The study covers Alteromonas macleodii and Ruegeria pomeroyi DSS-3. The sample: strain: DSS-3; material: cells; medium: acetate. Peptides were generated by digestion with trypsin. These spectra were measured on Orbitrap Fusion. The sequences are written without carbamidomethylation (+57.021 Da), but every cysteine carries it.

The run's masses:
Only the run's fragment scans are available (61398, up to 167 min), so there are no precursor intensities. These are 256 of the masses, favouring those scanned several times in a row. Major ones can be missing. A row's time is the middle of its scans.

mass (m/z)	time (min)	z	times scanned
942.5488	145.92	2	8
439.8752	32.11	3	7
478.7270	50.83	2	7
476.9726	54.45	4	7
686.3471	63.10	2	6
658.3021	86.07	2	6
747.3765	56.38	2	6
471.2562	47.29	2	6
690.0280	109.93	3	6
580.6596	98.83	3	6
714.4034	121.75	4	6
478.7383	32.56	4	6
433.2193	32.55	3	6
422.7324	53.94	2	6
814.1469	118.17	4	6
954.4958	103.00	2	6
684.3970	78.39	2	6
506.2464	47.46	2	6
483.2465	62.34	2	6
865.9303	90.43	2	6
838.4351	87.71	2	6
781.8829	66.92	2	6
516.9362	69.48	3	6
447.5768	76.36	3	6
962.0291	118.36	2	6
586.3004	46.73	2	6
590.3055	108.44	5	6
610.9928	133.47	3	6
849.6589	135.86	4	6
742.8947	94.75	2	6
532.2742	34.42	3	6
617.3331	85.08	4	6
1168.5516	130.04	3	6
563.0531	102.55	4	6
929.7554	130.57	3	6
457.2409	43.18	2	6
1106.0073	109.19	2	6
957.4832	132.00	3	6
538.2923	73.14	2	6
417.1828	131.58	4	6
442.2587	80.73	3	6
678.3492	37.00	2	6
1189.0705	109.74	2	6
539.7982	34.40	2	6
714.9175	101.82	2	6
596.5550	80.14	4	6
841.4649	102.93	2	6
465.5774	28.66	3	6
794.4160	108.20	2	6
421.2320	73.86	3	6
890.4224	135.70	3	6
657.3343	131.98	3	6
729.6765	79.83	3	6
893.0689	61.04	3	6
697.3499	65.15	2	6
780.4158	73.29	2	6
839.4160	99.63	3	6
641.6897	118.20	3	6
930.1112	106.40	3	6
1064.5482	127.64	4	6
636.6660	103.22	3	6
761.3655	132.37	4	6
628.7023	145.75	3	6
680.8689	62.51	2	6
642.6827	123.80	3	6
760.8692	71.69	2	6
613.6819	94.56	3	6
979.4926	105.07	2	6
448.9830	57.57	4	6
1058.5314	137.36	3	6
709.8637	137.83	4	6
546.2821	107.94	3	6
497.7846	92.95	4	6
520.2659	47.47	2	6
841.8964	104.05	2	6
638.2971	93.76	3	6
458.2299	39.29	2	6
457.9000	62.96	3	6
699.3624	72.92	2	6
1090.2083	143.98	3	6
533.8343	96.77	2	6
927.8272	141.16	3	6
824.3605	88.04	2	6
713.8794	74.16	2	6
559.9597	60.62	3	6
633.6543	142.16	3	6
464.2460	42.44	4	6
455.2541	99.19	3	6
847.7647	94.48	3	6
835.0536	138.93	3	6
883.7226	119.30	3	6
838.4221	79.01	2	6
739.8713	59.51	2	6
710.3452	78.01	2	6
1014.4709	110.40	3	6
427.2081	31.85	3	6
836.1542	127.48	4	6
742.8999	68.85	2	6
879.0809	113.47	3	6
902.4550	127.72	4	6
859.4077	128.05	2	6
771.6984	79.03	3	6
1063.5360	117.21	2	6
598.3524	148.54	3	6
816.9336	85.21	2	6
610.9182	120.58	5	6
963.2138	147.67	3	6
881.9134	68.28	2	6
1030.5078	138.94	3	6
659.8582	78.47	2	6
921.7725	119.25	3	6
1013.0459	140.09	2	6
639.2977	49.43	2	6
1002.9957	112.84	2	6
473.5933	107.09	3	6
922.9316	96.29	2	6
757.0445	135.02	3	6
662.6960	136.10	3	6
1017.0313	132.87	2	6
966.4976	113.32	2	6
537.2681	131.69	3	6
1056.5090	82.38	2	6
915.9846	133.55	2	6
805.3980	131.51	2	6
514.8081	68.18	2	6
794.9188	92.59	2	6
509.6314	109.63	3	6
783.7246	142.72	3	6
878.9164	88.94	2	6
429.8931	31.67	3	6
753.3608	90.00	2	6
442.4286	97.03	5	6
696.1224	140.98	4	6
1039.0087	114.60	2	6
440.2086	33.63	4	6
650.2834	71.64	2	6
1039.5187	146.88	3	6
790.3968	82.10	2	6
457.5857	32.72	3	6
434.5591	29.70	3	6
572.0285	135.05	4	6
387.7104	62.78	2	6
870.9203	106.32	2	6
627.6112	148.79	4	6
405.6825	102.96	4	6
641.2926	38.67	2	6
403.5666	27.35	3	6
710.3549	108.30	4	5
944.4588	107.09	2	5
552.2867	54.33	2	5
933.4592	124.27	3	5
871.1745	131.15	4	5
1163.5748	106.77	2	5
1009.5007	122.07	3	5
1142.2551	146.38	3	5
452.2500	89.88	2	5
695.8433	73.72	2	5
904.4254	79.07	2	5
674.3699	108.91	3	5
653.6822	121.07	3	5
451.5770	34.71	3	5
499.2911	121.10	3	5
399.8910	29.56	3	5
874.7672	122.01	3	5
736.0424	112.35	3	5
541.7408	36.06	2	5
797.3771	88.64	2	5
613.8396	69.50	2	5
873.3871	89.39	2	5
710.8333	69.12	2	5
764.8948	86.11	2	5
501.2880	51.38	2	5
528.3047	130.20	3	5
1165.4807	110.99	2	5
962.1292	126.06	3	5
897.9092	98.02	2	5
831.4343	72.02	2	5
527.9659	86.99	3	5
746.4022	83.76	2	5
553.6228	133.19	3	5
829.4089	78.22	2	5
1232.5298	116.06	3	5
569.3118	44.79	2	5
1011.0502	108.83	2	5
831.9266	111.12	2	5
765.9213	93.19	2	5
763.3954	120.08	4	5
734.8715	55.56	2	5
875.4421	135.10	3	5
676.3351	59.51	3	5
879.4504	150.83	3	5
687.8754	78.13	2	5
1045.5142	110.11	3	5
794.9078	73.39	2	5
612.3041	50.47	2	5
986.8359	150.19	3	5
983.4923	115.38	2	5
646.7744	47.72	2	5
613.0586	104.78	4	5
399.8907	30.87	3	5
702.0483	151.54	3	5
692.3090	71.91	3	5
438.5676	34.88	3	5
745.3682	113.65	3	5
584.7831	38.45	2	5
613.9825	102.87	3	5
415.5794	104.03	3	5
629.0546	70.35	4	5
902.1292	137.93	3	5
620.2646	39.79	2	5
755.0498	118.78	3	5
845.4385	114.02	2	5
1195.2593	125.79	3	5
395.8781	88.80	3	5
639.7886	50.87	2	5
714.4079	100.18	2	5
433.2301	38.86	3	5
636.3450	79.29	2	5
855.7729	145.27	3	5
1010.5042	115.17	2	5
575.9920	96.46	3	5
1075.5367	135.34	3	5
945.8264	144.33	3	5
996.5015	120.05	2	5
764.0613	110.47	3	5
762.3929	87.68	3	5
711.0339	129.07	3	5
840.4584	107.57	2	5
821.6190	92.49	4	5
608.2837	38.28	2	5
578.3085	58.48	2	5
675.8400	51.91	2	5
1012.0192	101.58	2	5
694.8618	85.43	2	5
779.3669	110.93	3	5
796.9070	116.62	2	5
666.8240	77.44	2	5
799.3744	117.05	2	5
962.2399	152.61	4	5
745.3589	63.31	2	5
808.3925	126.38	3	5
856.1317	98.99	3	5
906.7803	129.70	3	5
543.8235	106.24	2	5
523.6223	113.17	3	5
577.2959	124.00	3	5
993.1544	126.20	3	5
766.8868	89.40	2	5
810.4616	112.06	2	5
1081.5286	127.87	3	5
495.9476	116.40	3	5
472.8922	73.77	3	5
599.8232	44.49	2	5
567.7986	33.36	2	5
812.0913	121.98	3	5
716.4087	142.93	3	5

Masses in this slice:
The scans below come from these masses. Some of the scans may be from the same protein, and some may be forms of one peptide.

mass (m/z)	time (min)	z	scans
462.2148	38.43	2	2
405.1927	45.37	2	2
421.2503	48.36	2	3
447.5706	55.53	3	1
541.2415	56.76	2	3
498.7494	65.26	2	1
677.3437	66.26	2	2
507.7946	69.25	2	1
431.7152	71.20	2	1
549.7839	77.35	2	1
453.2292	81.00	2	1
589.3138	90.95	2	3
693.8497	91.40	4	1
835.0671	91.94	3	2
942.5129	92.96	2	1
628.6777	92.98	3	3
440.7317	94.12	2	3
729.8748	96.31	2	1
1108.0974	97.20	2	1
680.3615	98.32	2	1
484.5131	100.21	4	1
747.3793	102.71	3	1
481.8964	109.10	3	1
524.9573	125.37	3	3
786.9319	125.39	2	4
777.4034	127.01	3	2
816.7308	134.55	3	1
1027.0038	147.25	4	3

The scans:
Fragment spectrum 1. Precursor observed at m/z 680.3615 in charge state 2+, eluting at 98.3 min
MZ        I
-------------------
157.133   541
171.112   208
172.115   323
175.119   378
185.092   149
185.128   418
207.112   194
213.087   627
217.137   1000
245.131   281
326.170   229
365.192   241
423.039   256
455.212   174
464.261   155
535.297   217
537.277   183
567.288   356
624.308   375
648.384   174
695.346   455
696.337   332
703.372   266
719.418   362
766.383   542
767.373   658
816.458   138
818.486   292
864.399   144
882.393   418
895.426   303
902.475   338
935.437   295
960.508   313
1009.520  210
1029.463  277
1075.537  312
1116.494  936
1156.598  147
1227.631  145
Call: GLLDGSLTENIAR at M+1, 80%
Source protein: Glutamate synthase [NADPH] large chain (gltB, A0A850LJ66), if the peptide is right
Fragment matches:
y1 175.12
y9 960.51
y10 1075.54
y6 703.37
b2 171.11
y7 816.46

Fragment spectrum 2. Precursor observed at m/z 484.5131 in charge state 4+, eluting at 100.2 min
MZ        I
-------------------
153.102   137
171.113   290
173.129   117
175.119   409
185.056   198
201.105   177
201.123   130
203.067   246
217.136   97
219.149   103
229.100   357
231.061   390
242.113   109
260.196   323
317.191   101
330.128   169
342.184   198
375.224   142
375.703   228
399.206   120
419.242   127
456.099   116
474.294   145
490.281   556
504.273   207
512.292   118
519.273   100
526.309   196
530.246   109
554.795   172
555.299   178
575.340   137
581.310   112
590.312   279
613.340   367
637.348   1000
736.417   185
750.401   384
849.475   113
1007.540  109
Call: VAMPMILATSAVHSHLTR, 99%
Source protein: Glutamate synthase [NADPH] large chain (gltB, A0A850LJ66)
Fragment matches:
y1 175.12
y6 750.40
y5 613.34
b2 171.11
y11²⁺ 590.31
y6²⁺ 375.70
y9²⁺ 504.27
int. PMI 342.18
y4 526.31
y10²⁺ iso1 555.30
y10²⁺ 554.80
b2-H2O 153.10
b4 399.21
y7 849.48
y11-H2O²⁺ 581.31
b5 530.25
y9 1007.54

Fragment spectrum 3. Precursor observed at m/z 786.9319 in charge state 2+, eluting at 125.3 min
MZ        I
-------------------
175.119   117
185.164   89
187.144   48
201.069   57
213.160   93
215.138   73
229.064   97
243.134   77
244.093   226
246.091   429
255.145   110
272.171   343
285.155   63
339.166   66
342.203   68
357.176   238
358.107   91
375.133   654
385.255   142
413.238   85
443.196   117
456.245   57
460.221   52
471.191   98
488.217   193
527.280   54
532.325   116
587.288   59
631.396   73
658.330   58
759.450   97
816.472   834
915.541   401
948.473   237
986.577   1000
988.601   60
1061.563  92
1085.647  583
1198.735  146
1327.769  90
Call: MNELVAVGQVFLPR, 99%
Source protein: Glutamate synthase [NADPH] large chain (gltB, A0A850LJ66)
Fragment matches:
y9 986.58
y7 816.47
b3 375.13
y10 1085.65
b2 246.09
y8 915.54
y2 272.17
int. NEL 357.18
int. NE 244.09
b4 488.22
y11 1198.74
y3 385.26
y1 175.12
y4 532.33
y2-NH3 255.15
b4-NH3 471.19
y6 759.45
b2-NH3 229.06
int. LV 213.16
b3-NH3 358.11
y12 1327.77
int. LV-CO 185.16
int. ELVA 413.24
int. EL 243.13
y5 631.40
int. EL-CO 215.14
int. ELV 342.20
int. NEL-H2O 339.17
int. VGQ 285.16
b5 587.29
int. NELV 456.25
a4 460.22

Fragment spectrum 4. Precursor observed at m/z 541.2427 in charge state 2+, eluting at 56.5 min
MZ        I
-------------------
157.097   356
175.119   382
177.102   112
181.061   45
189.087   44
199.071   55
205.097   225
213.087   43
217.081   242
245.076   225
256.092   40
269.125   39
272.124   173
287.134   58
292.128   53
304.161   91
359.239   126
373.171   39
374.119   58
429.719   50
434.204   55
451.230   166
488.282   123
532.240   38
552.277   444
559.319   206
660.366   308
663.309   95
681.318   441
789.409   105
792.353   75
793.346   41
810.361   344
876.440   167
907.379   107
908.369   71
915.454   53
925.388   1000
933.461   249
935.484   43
Call: GVDEETFER, 99%
Source protein: Glutamate synthase [NADPH] large chain (gltB, A0A850LJ66)
Fragment matches:
y7 925.39
y4 552.28
y5 681.32
y1 175.12
b2 157.10
y6 810.36
int. DE-CO 217.08
int. DE 245.08
b3 272.12
y3 451.23
y5-H2O 663.31
y2 304.16
y6-H2O 792.35
y7-NH3 908.37
y2-NH3 287.13
int. DEE 374.12
y3-NH3 434.20
precursor-H2O²⁺ 532.24
Apparently also in the isolation window: FGSETAEAIR, charge 2, m/z 540.77; its peaks: b2 205.10, b3 292.13, y3 359.24, y4 488.28, y5 559.32, y6 660.37, y7 789.41, y8 876.44, y9 933.46

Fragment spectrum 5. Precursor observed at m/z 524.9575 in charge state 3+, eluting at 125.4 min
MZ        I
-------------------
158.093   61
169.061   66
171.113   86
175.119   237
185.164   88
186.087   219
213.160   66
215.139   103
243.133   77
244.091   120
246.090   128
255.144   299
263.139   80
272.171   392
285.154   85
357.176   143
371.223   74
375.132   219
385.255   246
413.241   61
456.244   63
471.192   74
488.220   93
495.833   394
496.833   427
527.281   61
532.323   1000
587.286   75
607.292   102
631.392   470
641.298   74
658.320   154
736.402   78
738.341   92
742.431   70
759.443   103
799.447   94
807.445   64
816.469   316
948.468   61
The same neutral mass as scan 3, at another charge and at about the same time. Recurring here: scan 3's b5, y1, y2, y3, y4, y5, y6 and y7.
Call: MNELVAVGQVFLPR, 99%
Source protein: Glutamate synthase [NADPH] large chain (gltB, A0A850LJ66)
Fragment matches:
y4 532.32
y5 631.39
y2 272.17
y7 816.47
y2-NH3 255.14
y3 385.26
y1 175.12
b3 375.13
int. GQ 186.09
b6 658.32
int. NEL 357.18
b2 246.09
int. NE 244.09
int. EL-CO 215.14
y6 759.44
y7-NH3 799.45
b4 488.22
int. LV-CO 185.16
int. VA 171.11
int. VGQ 285.15
int. EL 243.13
b5 587.29
b6-NH3 641.30
b4-NH3 471.19
int. LV 213.16
int. NELV 456.24
y1-NH3 158.09
int. ELVA 413.24

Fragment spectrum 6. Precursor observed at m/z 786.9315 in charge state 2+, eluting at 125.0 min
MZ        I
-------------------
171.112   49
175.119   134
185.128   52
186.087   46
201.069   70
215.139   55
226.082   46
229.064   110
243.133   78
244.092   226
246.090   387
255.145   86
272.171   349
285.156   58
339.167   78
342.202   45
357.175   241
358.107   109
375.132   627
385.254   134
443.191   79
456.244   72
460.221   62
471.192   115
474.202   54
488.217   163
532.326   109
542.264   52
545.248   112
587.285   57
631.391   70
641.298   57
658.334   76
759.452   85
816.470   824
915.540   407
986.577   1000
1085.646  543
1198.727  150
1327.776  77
Same precursor as scan 3 and at about the same time. The peaks in common include that scan's y5, y6, y7, y8, y9, y10, y11 and y12.
Call: MNELVAVGQVFLPR, 99%
Source protein: Glutamate synthase [NADPH] large chain (gltB, A0A850LJ66)
Fragment matches:
y9 986.58
y7 816.47
b3 375.13
y10 1085.65
y8 915.54
b2 246.09
y2 272.17
int. NEL 357.18
int. NE 244.09
b4 488.22
y11 1198.73
y3 385.25
y1 175.12
b4-NH3 471.19
b2-NH3 229.06
b3-NH3 358.11
y4 532.33
y2-NH3 255.15
y6 759.45
int. EL 243.13
int. NEL-H2O 339.17
y12 1327.78
int. NELV 456.24
y5 631.39
a4 460.22
int. VGQ 285.16
b6-NH3 641.30
b5 587.29
int. EL-CO 215.14
int. VA 171.11
int. GQ 186.09
int. NE-H2O 226.08
int. ELV 342.20

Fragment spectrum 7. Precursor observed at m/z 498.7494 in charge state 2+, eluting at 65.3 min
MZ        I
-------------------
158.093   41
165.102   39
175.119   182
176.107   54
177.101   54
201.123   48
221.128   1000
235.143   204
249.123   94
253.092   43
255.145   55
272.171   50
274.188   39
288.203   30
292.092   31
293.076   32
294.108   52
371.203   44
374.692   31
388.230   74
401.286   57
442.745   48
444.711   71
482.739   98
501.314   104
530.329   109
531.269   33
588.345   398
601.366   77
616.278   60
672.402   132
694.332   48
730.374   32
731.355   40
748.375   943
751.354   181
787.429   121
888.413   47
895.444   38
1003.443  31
Call: TFCSLNVR, 99%
Source protein: Glutamate synthase [NADPH] large chain (gltB, A0A850LJ66)
Fragment matches:
a2 221.13
y6 748.38
y5 588.35
y1 175.12
y4 501.31
b2 249.12
y3 388.23
int. SL 201.12
y3-NH3 371.20
y1-NH3 158.09
y6-NH3 731.36
y2 274.19
y7 895.44
y6²⁺ 374.69
Apparently also in the isolation window: YVVEDHGYQMPR, charge 3, m/z 498.57; its peaks: y2 272.17, y4 531.27, y5 694.33, y6 751.35, y7 888.41, y8 1003.44

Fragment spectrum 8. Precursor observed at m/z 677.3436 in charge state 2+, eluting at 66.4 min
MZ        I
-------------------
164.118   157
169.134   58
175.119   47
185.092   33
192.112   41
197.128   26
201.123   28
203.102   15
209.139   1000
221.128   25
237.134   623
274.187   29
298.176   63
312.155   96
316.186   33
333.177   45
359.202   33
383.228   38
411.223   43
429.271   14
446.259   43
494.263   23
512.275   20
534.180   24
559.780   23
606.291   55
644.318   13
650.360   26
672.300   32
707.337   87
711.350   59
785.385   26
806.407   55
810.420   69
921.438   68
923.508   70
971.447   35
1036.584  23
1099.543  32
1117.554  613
Call: HVPVDVTCLGEK, 99%
Source protein: Glutamate synthase [NADPH] large chain (gltB, A0A850LJ66)
Fragment matches:
a2 209.14
b2 237.13
y10 1117.55
int. PVD 312.16
y6 707.34
y8 921.44
int. VP-CO 169.13
y5 606.29
y7 806.41
y3 333.18
int. VPVD 411.22
y4 446.26
y10-H2O 1099.54
int. PVDVTC 672.30
int. VT 201.12
int. VP 197.13
int. PVDVT 512.28

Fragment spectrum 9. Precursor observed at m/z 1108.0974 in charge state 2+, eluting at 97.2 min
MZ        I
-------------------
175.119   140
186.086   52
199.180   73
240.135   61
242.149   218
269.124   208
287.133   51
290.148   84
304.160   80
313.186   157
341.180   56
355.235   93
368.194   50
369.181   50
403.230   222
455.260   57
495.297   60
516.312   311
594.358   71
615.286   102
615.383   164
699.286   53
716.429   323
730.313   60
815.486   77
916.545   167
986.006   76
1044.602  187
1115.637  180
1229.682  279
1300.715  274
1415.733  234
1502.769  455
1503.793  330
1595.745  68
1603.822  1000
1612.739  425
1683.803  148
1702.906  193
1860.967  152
Call: ILQGTVTSDANAQTVTVLVER, 99%
Source protein: Small ribosomal subunit protein uS17 (rpsQ, Q5LW49)
Fragment matches:
y15 1603.82
y14 1502.77
y6 716.43
y4 516.31
y11 1229.68
y12 1300.72
y13 1415.73
y3 403.23
int. LQ 242.15
y16 1702.91
y9 1044.60
y10 1115.64
y8 916.55
y5 615.38
y18 1860.97
y1 175.12
b3 355.24
y2 304.16
y7 815.49
y19-H2O²⁺ 986.01
a2 199.18
b6-H2O 594.36
b5-H2O 495.30
int. QG 186.09
y2-NH3 287.13

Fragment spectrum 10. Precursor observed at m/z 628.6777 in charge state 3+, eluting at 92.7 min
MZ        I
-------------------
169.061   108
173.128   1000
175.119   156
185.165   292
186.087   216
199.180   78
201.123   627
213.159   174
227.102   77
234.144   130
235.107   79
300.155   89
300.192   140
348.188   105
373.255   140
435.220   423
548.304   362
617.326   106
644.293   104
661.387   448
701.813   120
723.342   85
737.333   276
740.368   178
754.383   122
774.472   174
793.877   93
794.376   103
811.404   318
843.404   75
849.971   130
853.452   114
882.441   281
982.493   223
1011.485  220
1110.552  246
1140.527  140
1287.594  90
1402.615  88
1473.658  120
Call: ANATRPEIEQILISNSK, 99%
Source protein: Glutamate synthase [NADPH] large chain (gltB, A0A850LJ66)
Fragment matches:
y6 661.39
y4 435.22
y5 548.30
b10 1110.55
b9 982.49
b2 186.09
b7 740.37
y7 774.47
y2 234.14
y15²⁺ 849.97
b8 853.45
b2-NH3 169.06
y3 348.19
b7-NH3 723.34
Apparently also in the isolation window: TVVIADFEEAGHEDVVR, charge 3, m/z 629.31; its peaks: y1 175.12, b2 201.12, b3 300.19, y3 373.26, y5 617.33, y6 754.38, y7 811.40, y8 882.44, y9 1011.49, y10 1140.53, y11 1287.59, y12 1402.62, y13 1473.66

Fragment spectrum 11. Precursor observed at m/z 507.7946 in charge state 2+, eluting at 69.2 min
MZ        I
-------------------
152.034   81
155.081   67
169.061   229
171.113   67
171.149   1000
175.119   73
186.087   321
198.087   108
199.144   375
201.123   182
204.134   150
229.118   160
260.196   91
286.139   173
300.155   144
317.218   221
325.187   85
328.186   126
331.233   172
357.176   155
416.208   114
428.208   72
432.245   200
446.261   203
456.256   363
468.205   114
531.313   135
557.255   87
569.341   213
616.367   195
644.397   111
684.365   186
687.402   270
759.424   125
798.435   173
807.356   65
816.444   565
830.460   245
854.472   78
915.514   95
Call: VVEAGIDALK, 99%
Source protein: Glutamate synthase [NADPH] large chain (gltB, A0A850LJ66)
Fragment matches:
a2 171.15
y8 816.44
b2 199.14
y7 687.40
y4 446.26
y6 616.37
int. VE-CO 201.12
y8-H2O 798.44
int. GID 286.14
y3 331.23
int. VE 229.12
int. VEAG 357.18
int. VEA 300.16
b3 328.19
y9 915.51
y2 260.20
int. GI 171.11
Apparently also in the isolation window: GQADLVDLGK, charge 2, m/z 508.27; its peaks: b2 186.09, y2 204.13, y3 317.22, y4 432.25, y5 531.31, y6 644.40, y7 759.42, y8 830.46

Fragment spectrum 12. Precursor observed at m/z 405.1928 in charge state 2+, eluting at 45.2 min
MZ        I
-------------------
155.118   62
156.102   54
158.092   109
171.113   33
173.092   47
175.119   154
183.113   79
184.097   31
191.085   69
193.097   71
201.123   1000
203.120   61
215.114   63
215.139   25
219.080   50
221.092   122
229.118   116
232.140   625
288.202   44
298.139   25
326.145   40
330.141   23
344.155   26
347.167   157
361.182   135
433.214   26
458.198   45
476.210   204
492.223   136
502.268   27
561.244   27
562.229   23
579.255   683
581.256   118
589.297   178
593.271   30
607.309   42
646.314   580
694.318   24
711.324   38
Call: YGLEDGR, 99%
Source protein: Lipoprotein, SmpA/OmlA family (SPO2490, Q5LQJ9)
Fragment matches:
y2 232.14
y6 646.31
y4 476.21
y5 589.30
y3 347.17
y1 175.12
b2 221.09
y1-NH3 158.09
a2 193.10
y2-NH3 215.11
y4-H2O 458.20
int. GL 171.11
y3-NH3 330.14

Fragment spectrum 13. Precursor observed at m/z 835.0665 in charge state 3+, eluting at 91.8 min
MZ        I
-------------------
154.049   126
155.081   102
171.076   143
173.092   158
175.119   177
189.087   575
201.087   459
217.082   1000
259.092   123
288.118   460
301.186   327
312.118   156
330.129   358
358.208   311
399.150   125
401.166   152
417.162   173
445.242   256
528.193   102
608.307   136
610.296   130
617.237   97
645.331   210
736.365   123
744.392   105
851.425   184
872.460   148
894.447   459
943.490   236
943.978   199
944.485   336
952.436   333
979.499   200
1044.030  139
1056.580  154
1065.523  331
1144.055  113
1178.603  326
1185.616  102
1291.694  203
Call: SEAEEAVSSGAGHLLLTDQYSGPGK, 99%
Source protein: Glutamate synthase [NADPH] large chain (gltB, A0A850LJ66)
Fragment matches:
b2 217.08
a2 189.09
b3 288.12
int. EA 201.09
y18²⁺ 894.45
int. EAE 330.13
y19²⁺ iso1 944.49
y9 952.44
y10 1065.52
y3 301.19
y11 1178.60
y4 358.21
y5 445.24
y12 1291.69
y20²⁺ 979.50
y19²⁺ 943.98
b4 417.16
int. EA-CO 173.09
int. EAE-H2O 312.12
int. AEEA 401.17
y21²⁺ 1044.03
y6 608.31
b4-H2O 399.15
int. EE 259.09
y7 736.37
y23²⁺ 1144.06
b5-H2O 528.19
int. GP 155.08
b6 617.24
Apparently also in the isolation window: ALTEAELAQVGAEVNR, charge 2, m/z 835.94; its peaks: y1 175.12, y6 645.33, y8 872.46, y9 943.49, y10 1056.58, y11 1185.62

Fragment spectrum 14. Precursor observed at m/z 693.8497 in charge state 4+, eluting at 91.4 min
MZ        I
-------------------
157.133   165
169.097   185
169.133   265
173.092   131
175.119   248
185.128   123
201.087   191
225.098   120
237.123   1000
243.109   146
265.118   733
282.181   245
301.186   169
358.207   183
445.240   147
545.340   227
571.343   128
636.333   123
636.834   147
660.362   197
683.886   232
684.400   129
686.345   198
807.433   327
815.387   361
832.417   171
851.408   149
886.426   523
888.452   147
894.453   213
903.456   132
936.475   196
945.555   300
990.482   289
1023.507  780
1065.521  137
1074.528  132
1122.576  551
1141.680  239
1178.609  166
Relative to scan 13, the neutral mass is about 269.19 Da heavier. The peaks in common include that scan's y3, y4, y5, y10, y11 and y18²⁺. Shifted by that mass: that scan's b4 to 686.35 (b6 here), b6 to 886.43 (b8 here).
Call: IRSEAEEAVSSGAGHLLLTDQYSGPGK, 90%
Source protein: Glutamate synthase [NADPH] large chain (gltB, A0A850LJ66)
Fragment matches:
b8 886.43
b7 815.39
y16²⁺ 807.43
y18²⁺ 894.45
b6 686.35
y4 358.21
y3 301.19
y11 1178.61
y5 445.24
y10 1065.52
b21-NH3²⁺ 1074.53

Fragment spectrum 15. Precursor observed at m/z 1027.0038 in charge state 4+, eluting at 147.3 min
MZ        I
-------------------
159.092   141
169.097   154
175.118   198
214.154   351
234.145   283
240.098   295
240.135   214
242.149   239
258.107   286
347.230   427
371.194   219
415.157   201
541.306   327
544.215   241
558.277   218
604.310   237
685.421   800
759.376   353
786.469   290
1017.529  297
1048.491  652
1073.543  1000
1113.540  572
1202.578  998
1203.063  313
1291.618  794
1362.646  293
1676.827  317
Call: QIAAGYSVEELEQVLAPMAEDGKEALASMGDDTPAAVLSK, 90%
Source protein: Glutamate synthase [NADPH] large chain (gltB, A0A850LJ66)
Fragment matches:
y11 1073.54
y24²⁺ 1202.58
y7 685.42
y13 1291.62
b10 1048.49
y3 347.23
a2 214.15
int. EQ-H2O 240.10
y14 1362.65
y8 786.47
int. EQ 258.11
y2 234.15
b2 242.15
b6 604.31
int. LEQ 371.19
int. PAA 240.14
int. AP 169.10

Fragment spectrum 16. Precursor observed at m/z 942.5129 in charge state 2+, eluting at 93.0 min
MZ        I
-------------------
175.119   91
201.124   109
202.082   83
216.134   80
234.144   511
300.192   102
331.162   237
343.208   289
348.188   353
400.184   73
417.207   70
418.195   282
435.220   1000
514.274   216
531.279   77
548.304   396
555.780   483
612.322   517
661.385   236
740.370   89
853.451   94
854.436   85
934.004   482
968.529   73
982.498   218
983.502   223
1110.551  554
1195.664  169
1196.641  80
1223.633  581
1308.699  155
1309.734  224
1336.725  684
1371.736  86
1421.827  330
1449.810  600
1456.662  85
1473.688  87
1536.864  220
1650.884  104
Same neutral mass as scan 10, in a different charge state and at about the same time. Recurring here: that scan's b8, b9, b10, y2, y3, y4, y5 and y6.
Call: ANATRPEIEQILISNSK, 99%
Source protein: Glutamate synthase [NADPH] large chain (gltB, A0A850LJ66)
Fragment matches:
y4 435.22
b12 1336.73
b13 1449.81
b11 1223.63
b10 1110.55
b11²⁺ 612.32
y2 234.14
b10²⁺ 555.78
precursor-NH3²⁺ 934.00
y5 548.30
y3 348.19
y4-NH3 418.20
y3-NH3 331.16
y6 661.39
b9 iso1 983.50
b9 982.50
b5 514.27
int. IS 201.12
b15 1650.88
b8 853.45
b7 740.37
int. SN 202.08
y2-H2O 216.13
y5-NH3 531.28
y4-H2O 417.21

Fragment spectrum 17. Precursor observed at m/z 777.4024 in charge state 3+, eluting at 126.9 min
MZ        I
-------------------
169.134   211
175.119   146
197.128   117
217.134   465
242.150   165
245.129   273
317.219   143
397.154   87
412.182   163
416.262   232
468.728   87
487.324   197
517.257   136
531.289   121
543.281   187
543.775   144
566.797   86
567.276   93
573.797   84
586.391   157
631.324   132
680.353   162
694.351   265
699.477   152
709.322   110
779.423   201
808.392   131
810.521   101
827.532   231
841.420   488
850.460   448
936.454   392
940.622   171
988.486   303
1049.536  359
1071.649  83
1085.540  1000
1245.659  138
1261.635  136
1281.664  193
Call: TGDGAGIHVQIPVPFFYDQIR, 99%
Source protein: Glutamate synthase [NADPH] large chain (gltB, A0A850LJ66)
Fragment matches:
y8 1085.54
y6 841.42
int. PF-CO 217.13
b10 936.45
b11 1049.54
y7 988.49
int. PF 245.13
y5 694.35
y3 416.26
int. PV-CO 169.13
y10 1281.66
int. QI 242.15
y1 175.12
b13 1245.66
b9 808.39
y4 531.29
int. PV 197.13
b8 709.32
b10²⁺ 468.73
b12²⁺ 573.80
Apparently also in the isolation window: VLGCHIVAPGAGEMIQLVGIAVK, charge 3, m/z 778.10; its peaks: y3 317.22, y5 487.32, y6 586.39, b6 680.35, y7 699.48, b7 779.42, y8 827.53, b8 850.46, y9 940.62, b13 1261.64

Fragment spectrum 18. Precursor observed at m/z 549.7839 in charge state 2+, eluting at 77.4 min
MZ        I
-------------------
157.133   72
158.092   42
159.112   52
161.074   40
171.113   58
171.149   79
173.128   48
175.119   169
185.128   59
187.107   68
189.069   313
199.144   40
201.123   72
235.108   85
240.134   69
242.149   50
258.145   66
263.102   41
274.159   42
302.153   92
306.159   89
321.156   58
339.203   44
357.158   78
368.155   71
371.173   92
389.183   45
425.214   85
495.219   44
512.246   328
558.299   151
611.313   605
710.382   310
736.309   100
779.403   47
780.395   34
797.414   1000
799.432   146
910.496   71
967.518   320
Call: MGISVVSSYR, 99%
Source protein: Glutamate synthase [NADPH] large chain (gltB, A0A850LJ66)
Fragment matches:
y7 797.41
y5 611.31
y4 512.25
y9 967.52
b2 189.07
y6 710.38
y1 175.12
b4-H2O 371.17
b3 302.15
y5²⁺ 306.16
y3 425.21
int. VV-CO 171.15
int. IS 201.12
y8 910.50
int. GIS-H2O 240.13
int. SV 187.11
int. GIS 258.15
y2-NH3 321.16
int. GI 171.11
int. SV-CO 159.11
int. IS-CO 173.13
y7-H2O 779.40
b4 389.18
y4-NH3 495.22
a3 274.16
y1-NH3 158.09
a2 161.07
int. VV 199.14

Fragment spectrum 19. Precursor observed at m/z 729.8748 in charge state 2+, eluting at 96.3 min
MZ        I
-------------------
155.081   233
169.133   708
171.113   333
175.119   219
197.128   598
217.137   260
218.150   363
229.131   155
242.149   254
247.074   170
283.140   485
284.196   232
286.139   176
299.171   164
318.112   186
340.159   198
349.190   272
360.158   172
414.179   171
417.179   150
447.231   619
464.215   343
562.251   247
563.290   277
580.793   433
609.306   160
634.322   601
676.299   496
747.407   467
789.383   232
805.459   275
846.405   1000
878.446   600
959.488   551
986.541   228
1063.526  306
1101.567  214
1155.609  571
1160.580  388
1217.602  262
Call: GALGPGQMIAVDMAK, 99%
Source protein: Glutamate synthase [NADPH] large chain (gltB, A0A850LJ66)
Fragment matches:
y6 634.32
y8 878.45
int. PGQ 283.14
y7 747.41
y11²⁺ 580.79
y11 1160.58
y2 218.15
y4 464.22
y10 1063.53
y5 563.29
y3 349.19
y12 1217.60
b3 242.15
int. IAV 284.20
int. GPGQ 340.16
int. DMA 318.11
int. AVD 286.14
int. PGQM 414.18
b4 299.17
y12²⁺ 609.31
int. AVDM 417.18
Apparently also in the isolation window: IMDMAVQNGAPVIGINDSGGAR, charge 3, m/z 729.36; its peaks: y1 175.12, b3 360.16, y5 447.23, y7 676.30, y8 789.38, y9 846.41, y10 959.49, y12 1155.61

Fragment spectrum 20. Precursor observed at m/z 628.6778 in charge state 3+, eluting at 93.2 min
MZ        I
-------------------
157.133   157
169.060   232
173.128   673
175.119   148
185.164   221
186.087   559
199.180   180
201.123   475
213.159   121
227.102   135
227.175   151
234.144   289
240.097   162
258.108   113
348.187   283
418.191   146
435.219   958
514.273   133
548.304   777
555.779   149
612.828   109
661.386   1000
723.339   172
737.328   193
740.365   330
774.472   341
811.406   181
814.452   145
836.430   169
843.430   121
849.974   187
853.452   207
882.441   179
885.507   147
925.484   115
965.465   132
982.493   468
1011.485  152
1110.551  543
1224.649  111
Same precursor as scan 10. Recurring here: that scan's b10, y2, y3, y4, y5, y6, y7 and y15²⁺.
Call: ANATRPEIEQILISNSK, 99%
Source protein: Glutamate synthase [NADPH] large chain (gltB, A0A850LJ66)
Fragment matches:
y6 661.39
y4 435.22
y5 548.30
int. IS-CO 173.13
b2 186.09
b10 1110.55
int. IS 201.12
b9 982.49
y7 774.47
b7 740.37
y2 234.14
y3 348.19
b2-NH3 169.06
b8 853.45
y15²⁺ 849.97
int. IL-CO 199.18
b7-NH3 723.34
b8-NH3 836.43
b3-NH3 240.10
int. IL 227.18
b10²⁺ 555.78
y8-NH3 885.51
y4-NH3 418.19
y14²⁺ 814.45
int. PE 227.10
b5 514.27
b9-NH3 965.47
int. EQ 258.11

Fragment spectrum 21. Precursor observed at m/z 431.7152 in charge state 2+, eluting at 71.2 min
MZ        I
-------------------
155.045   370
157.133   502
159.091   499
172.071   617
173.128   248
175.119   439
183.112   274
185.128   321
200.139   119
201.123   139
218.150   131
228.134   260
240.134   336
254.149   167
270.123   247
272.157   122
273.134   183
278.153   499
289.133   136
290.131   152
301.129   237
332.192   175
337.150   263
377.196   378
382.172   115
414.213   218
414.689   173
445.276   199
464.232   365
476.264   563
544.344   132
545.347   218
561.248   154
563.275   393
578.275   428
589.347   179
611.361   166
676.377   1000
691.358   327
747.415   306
Call: GNLNWMK, 98%
Source protein: Glutamate synthase [NADPH] large chain (gltB, A0A850LJ66)
Fragment matches:
b2 172.07
W immonium 159.09
y2 278.15
y4 578.28
b2-NH3 155.05
y3 464.23
y5 691.36
int. LNW 414.21
y4-NH3 561.25
b4-NH3 382.17
Apparently also in the isolation window: LASIVAMR, charge 2, m/z 430.75; its peaks: y1 175.12, b2 185.13, y3 377.20, y4 476.26, y5 589.35, y6 676.38, y7 747.42

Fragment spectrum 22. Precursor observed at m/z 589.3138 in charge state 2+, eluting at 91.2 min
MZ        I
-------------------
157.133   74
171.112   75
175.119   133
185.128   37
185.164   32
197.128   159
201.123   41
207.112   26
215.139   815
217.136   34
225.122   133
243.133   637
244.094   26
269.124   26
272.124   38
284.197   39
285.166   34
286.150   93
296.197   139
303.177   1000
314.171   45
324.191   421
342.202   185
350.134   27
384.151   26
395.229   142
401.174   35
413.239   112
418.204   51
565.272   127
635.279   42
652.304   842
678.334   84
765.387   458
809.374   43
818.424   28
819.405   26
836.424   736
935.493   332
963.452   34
Call: ELVAISFDQR, 99%
Source protein: Lipoprotein, SmpA/OmlA family (SPO2490, Q5LQJ9)
Fragment matches:
y2 303.18
y5 652.30
a2 215.14
y7 836.42
b2 243.13
y6 765.39
b3-H2O 324.19
y8 935.49
b3 342.20
b4-H2O 395.23
b2-H2O 225.12
y1 175.12
y4 565.27
b4 413.24
y2-NH3 286.15
int. VA 171.11
int. AI-CO 157.13
y3 418.20
y5-NH3 635.28
int. IS 201.12
int. LVA 284.20
int. AI 185.13
y3-NH3 401.17
y2-H2O 285.17
int. SFD 350.13
int. DQ 244.09
y7-NH3 819.41

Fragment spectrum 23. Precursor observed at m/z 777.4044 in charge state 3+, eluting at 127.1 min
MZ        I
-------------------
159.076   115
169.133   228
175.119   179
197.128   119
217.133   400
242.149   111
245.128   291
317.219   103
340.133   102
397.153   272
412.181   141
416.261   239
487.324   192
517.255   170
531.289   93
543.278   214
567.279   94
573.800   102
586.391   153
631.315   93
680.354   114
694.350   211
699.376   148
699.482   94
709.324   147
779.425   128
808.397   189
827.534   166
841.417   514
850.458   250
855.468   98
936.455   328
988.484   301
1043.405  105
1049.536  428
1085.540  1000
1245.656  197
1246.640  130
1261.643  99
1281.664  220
The same precursor as scan 17 and at about the same time. The peaks in common include that scan's y1, y3, y4, y5, y6, y7, y8 and y10.
Call: TGDGAGIHVQIPVPFFYDQIR, 99%
Source protein: Glutamate synthase [NADPH] large chain (gltB, A0A850LJ66)
Fragment matches:
y8 1085.54
y6 841.42
b11 1049.54
int. PF-CO 217.13
b10 936.46
y7 988.48
int. PF 245.13
y3 416.26
int. PV-CO 169.13
y10 1281.66
y8²⁺ 543.28
y5 694.35
b13 1245.66
b9 808.40
y1 175.12
b8 709.32
int. PV 197.13
b2 159.08
int. QI 242.15
b12²⁺ 573.80
y4 531.29
Apparently also in the isolation window: VLGCHIVAPGAGEMIQLVGIAVK, charge 3, m/z 778.10; its peaks: y3 317.22, y5 487.32, y6 586.39, b6 680.35, b7 779.43, y8 827.53, b8 850.46, b13 1261.64

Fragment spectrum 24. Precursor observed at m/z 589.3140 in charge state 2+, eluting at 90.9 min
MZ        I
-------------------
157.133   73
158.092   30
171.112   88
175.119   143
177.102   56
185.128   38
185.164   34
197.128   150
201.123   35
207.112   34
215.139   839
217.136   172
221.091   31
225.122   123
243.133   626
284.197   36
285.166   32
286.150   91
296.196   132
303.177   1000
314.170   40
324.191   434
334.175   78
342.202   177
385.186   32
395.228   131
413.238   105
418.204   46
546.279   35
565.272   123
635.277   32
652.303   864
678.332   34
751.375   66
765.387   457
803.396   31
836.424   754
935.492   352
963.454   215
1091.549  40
Same precursor as scan 22 and at about the same time. The peaks in common include that scan's y1, y2, y3, y4, y5, y6, y7 and y8.
Call: ELVAISFDQR, 99%
Source protein: Lipoprotein, SmpA/OmlA family (SPO2490, Q5LQJ9)
Fragment matches:
y2 303.18
y5 652.30
a2 215.14
y7 836.42
b2 243.13
y6 765.39
b3-H2O 324.19
y8 935.49
b3 342.20
y1 175.12
b4-H2O 395.23
y4 565.27
b2-H2O 225.12
b4 413.24
y2-NH3 286.15
int. VA 171.11
int. AI-CO 157.13
y3 418.20
int. AI 185.13
int. LVA 284.20
int. IS 201.12
y2-H2O 285.17
y5-NH3 635.28
y1-NH3 158.09

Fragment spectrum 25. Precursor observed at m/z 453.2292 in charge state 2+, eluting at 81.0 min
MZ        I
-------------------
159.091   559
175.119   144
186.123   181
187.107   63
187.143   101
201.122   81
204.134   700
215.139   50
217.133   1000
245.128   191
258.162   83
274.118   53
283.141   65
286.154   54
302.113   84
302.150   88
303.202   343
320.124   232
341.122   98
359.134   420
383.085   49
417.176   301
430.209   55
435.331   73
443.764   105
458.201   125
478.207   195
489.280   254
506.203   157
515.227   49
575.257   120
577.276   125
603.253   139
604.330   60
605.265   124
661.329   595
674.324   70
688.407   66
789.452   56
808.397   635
Call: PFGDWVGK, 99%
Source protein: Glutamate synthase [NADPH] large chain (gltB, A0A850LJ66)
Fragment matches:
a2 217.13
y2 204.13
y7 808.40
y6 661.33
W immonium 159.09
int. GDW 359.13
y3 303.20
b4 417.18
y4 489.28
int. FGD 320.12
b2 245.13
y2-H2O 186.12
int. FGDW 506.20
b5 603.25
int. GDWV 458.20
a5 575.26
b3 302.15
int. DW 302.11
y2-NH3 187.11
int. WV 286.15
int. DW-CO 274.12

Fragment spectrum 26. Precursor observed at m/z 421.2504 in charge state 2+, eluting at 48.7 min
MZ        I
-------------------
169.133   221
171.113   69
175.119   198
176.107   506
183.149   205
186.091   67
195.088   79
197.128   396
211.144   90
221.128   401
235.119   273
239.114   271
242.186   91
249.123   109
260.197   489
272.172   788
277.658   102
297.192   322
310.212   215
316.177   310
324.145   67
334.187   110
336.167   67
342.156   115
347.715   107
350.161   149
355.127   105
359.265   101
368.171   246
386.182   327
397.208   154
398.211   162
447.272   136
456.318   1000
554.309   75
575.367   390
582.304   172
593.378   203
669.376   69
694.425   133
Call: FTHPVLK, 99%
Source protein: Small ribosomal subunit protein uS17 (rpsQ, Q5LW49)
Fragment matches:
y4 456.32
y2 260.20
a2 221.13
b3 386.18
y5²⁺ 297.19
b3-H2O 368.17
int. PVL 310.21
y5 593.38
b5 582.30
int. HPVL 447.27
y6 694.43
int. HPV 334.19
b2 249.12
y6²⁺ 347.72
y3 359.27
y2-H2O 242.19
a5 554.31
int. THP 336.17

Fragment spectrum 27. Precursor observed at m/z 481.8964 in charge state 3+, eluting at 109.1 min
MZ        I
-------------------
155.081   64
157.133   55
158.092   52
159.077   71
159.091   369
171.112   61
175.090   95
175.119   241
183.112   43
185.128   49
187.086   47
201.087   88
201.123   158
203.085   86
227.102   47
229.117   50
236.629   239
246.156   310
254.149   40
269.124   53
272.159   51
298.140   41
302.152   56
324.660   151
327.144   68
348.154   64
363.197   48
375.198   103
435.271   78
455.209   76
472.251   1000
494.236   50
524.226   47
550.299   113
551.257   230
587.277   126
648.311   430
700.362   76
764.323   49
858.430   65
Call: AMVAEFFPGMTSR, 99%
Source protein: Glutamate synthase [NADPH] large chain (gltB, A0A850LJ66)
Fragment matches:
y6 648.31
y1 175.12
y5 551.26
y6²⁺ 324.66
a2 175.09
b2 203.09
int. AEF 348.15
b3 302.15
y1-NH3 158.09
y4 494.24
y3 363.20
Apparently also in the isolation window: GAWSAISALDPEAR, charge 3, m/z 481.91; its peaks: y2 246.16, y3 375.20, y4 472.25, y5 587.28, y6 700.36, y8 858.43

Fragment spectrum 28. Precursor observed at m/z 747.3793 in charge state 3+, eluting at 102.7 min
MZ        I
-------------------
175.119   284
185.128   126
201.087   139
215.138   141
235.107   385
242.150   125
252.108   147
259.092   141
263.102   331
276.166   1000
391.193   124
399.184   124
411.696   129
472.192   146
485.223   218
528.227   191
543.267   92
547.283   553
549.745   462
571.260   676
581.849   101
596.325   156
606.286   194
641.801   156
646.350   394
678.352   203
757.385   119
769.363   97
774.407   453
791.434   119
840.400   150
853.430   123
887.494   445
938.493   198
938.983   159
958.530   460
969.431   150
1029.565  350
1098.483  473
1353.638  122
Call: NHGYVPTAEELAAIQVGVDTR, 99%
Source protein: Lipoprotein, SmpA/OmlA family (SPO2490, Q5LQJ9)
Fragment matches:
y2 276.17
b5 571.26
y5 547.28
b10 1098.48
b10²⁺ 549.75
y9 958.53
y7 774.41
y8 887.49
y6 646.35
y10 1029.57
y1 175.12
b9²⁺ 485.22
b11²⁺ 606.29
int. PTAEE 528.23
b12²⁺ 641.80
b8 840.40
b9 969.43
b2 252.11
b4 472.19
int. EE 259.09
int. AE 201.09
b8-H2O²⁺ 411.70
int. LA 185.13
int. IQ 242.15
y3 391.19
int. PTAE 399.18
b13 1353.64
y7-NH3 757.39
b7 769.36
a5 543.27

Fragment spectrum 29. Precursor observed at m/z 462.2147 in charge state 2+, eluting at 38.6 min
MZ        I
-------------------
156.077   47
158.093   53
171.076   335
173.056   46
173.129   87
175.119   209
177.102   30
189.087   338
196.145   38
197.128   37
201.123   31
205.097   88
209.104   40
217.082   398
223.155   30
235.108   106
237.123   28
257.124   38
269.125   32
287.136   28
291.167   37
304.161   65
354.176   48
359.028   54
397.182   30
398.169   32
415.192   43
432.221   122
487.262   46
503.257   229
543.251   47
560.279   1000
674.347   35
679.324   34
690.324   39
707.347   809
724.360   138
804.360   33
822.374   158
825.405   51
Call: TDFGAQER, 99%
Source protein: Glutamate synthase [NADPH] large chain (gltB, A0A850LJ66)
Fragment matches:
y5 560.28
y6 707.35
b2 217.08
a2 189.09
y4 503.26
y1 175.12
y7 822.37
y3 432.22
int. FG 205.10
y2 304.16
y1-NH3 158.09
y6²⁺ 354.18
y5-NH3 543.25
y3-NH3 415.19
y6-NH3 690.32
int. GAQ 257.12
y7-H2O 804.36
int. FG-CO 177.10
y2-NH3 287.14

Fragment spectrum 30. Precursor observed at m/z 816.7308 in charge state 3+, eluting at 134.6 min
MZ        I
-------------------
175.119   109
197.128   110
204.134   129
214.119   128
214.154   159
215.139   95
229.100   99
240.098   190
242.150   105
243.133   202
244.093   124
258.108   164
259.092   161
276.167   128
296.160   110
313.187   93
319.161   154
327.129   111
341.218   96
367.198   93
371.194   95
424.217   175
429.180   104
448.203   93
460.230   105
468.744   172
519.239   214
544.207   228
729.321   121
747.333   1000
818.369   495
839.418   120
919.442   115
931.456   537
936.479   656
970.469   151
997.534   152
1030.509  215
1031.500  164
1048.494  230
Call: QIAAGYSVEELEQVLAPMAEDGK, 90%
Source protein: Glutamate synthase [NADPH] large chain (gltB, A0A850LJ66)
Fragment matches:
y7 747.33
y9 931.46
y8 818.37
b10 1048.49
int. PMAED 544.21
y5 519.24
int. EL 243.13
int. EQ-H2O 240.10
b5-NH3 424.22
int. EQ 258.11
int. EE 259.09
a2 214.15
y3 319.16
y2 204.13
y7-H2O 729.32
b9 919.44
b3-NH3 296.16
b2 242.15
int. PMAE 429.18
int. PM 229.10
int. QVL 341.22
int. EL-CO 215.14
int. LEQ 371.19
b4-NH3 367.20
y4 448.20
b3 313.19

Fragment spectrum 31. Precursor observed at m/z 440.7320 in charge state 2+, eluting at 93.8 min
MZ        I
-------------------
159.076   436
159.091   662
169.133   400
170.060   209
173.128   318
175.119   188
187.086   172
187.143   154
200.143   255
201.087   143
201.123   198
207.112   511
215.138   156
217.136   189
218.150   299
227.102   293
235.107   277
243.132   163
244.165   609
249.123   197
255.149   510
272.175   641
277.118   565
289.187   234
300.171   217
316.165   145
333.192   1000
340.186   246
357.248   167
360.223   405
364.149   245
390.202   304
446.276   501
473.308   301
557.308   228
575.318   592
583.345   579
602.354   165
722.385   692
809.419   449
Call: ASFELWK, 99%
Source protein: Glutamate synthase [NADPH] large chain (gltB, A0A850LJ66)
Fragment matches:
y2 333.19
y5 722.39
W immonium 159.09
y4 575.32
y3 446.28
y6 809.42
b2 159.08
int. FEL 390.20
int. SFE 364.15
y4-H2O 557.31
y2-NH3 316.17
Apparently also in the isolation window: LMSLEAAELAAAK, charge 3, m/z 439.91; its peaks: y2 218.15, y3 289.19, y4 360.22, y5 473.31, y6 602.35

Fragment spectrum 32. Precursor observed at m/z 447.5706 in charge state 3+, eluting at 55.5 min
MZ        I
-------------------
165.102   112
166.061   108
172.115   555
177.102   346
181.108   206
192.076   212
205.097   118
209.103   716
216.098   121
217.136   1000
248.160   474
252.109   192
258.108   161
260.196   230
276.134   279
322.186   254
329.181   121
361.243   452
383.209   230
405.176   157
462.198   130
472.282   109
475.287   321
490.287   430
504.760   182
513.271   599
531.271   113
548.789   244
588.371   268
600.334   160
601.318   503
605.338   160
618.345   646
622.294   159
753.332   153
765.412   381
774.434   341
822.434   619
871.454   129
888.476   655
Call: MLAHNGEINTLK, 99%
Source protein: Glutamate synthase [NADPH] large chain (gltB, A0A850LJ66)
Fragment matches:
a2 217.14
y8 888.48
y9²⁺ 513.27
y3 361.24
y7 774.43
y4 475.29
y5 588.37
int. LAH 322.19
y10²⁺ 548.79
y2 260.20
y9-NH3²⁺ 504.76
b7 753.33
y8-NH3 871.45
int. INT 329.18
Apparently also in the isolation window: AGFQEITK, charge 2, m/z 447.24; its peaks: y2 248.16, b3 276.13, y4 490.29, y5 618.35, y6 765.41, y7 822.43

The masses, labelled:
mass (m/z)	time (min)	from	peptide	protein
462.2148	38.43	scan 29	TDFGAQER	gltB
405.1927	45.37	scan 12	YGLEDGR	Lipoprotein, SmpA/OmlA family (Q5LQJ9)
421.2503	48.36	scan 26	FTHPVLK	rpsQ
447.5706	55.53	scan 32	MLAHNGEINTLK	gltB
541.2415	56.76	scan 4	GVDEETFER	gltB
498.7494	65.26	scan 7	TFCSLNVR	gltB
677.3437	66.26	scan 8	HVPVDVTCLGEK	gltB
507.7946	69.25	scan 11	VVEAGIDALK	gltB
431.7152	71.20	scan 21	GNLNWMK	gltB
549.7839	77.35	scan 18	MGISVVSSYR	gltB
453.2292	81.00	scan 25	PFGDWVGK	gltB
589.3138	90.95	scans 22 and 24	ELVAISFDQR	Lipoprotein, SmpA/OmlA family (Q5LQJ9)
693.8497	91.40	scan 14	IRSEAEEAVSSGAGHLLLTDQYSGPGK	gltB
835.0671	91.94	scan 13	SEAEEAVSSGAGHLLLTDQYSGPGK	gltB
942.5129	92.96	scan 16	ANATRPEIEQILISNSK	gltB
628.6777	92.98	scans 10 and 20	ANATRPEIEQILISNSK	gltB
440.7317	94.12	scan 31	ASFELWK	gltB
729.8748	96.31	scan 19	GALGPGQMIAVDMAK	gltB
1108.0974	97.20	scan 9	ILQGTVTSDANAQTVTVLVER	rpsQ
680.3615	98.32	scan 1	GLLDGSLTENIAR at M+1 (uncertain)	gltB, if the peptide is right
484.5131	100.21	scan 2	VAMPMILATSAVHSHLTR	gltB
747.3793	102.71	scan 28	NHGYVPTAEELAAIQVGVDTR	Lipoprotein, SmpA/OmlA family (Q5LQJ9)
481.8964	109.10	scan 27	AMVAEFFPGMTSR	gltB
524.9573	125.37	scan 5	MNELVAVGQVFLPR	gltB
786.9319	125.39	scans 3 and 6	MNELVAVGQVFLPR	gltB
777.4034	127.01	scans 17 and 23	TGDGAGIHVQIPVPFFYDQIR	gltB
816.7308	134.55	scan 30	QIAAGYSVEELEQVLAPMAEDGK	gltB
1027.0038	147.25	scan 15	QIAAGYSVEELEQVLAPMAEDGKEALASMGDDTPAAVLSK	gltB

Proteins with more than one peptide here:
- Scans 2, 3, 4, 5, 6, 7, 8, 10, 11, 13, 14, 15, 16, 17, 18, 19, 20, 21, 23, 25, 27, 29, 30, 31 and 32: 20 peptides of Glutamate synthase [NADPH] large chain (gltB, A0A850LJ66). These scans cover residues 50-59, 73-93, 101-122, 143-180, 261-279, 418-432, 450-457, 483-522, 619-663, 668-675, 740-749, 762-774 and 834-840 of its 1510 residues. Scan 1 may belong here too.
- Scans 9 and 26: 2 peptides of Small ribosomal subunit protein uS17 (rpsQ, Q5LW49). These scans cover residues 5-25 and 27-33 of its 76 residues.
- Scans 12, 22, 24 and 28: 3 peptides of Lipoprotein, SmpA/OmlA family (SPO2490, Q5LQJ9). These scans cover residues 33-53, 95-104 and 113-119 of its 155 residues.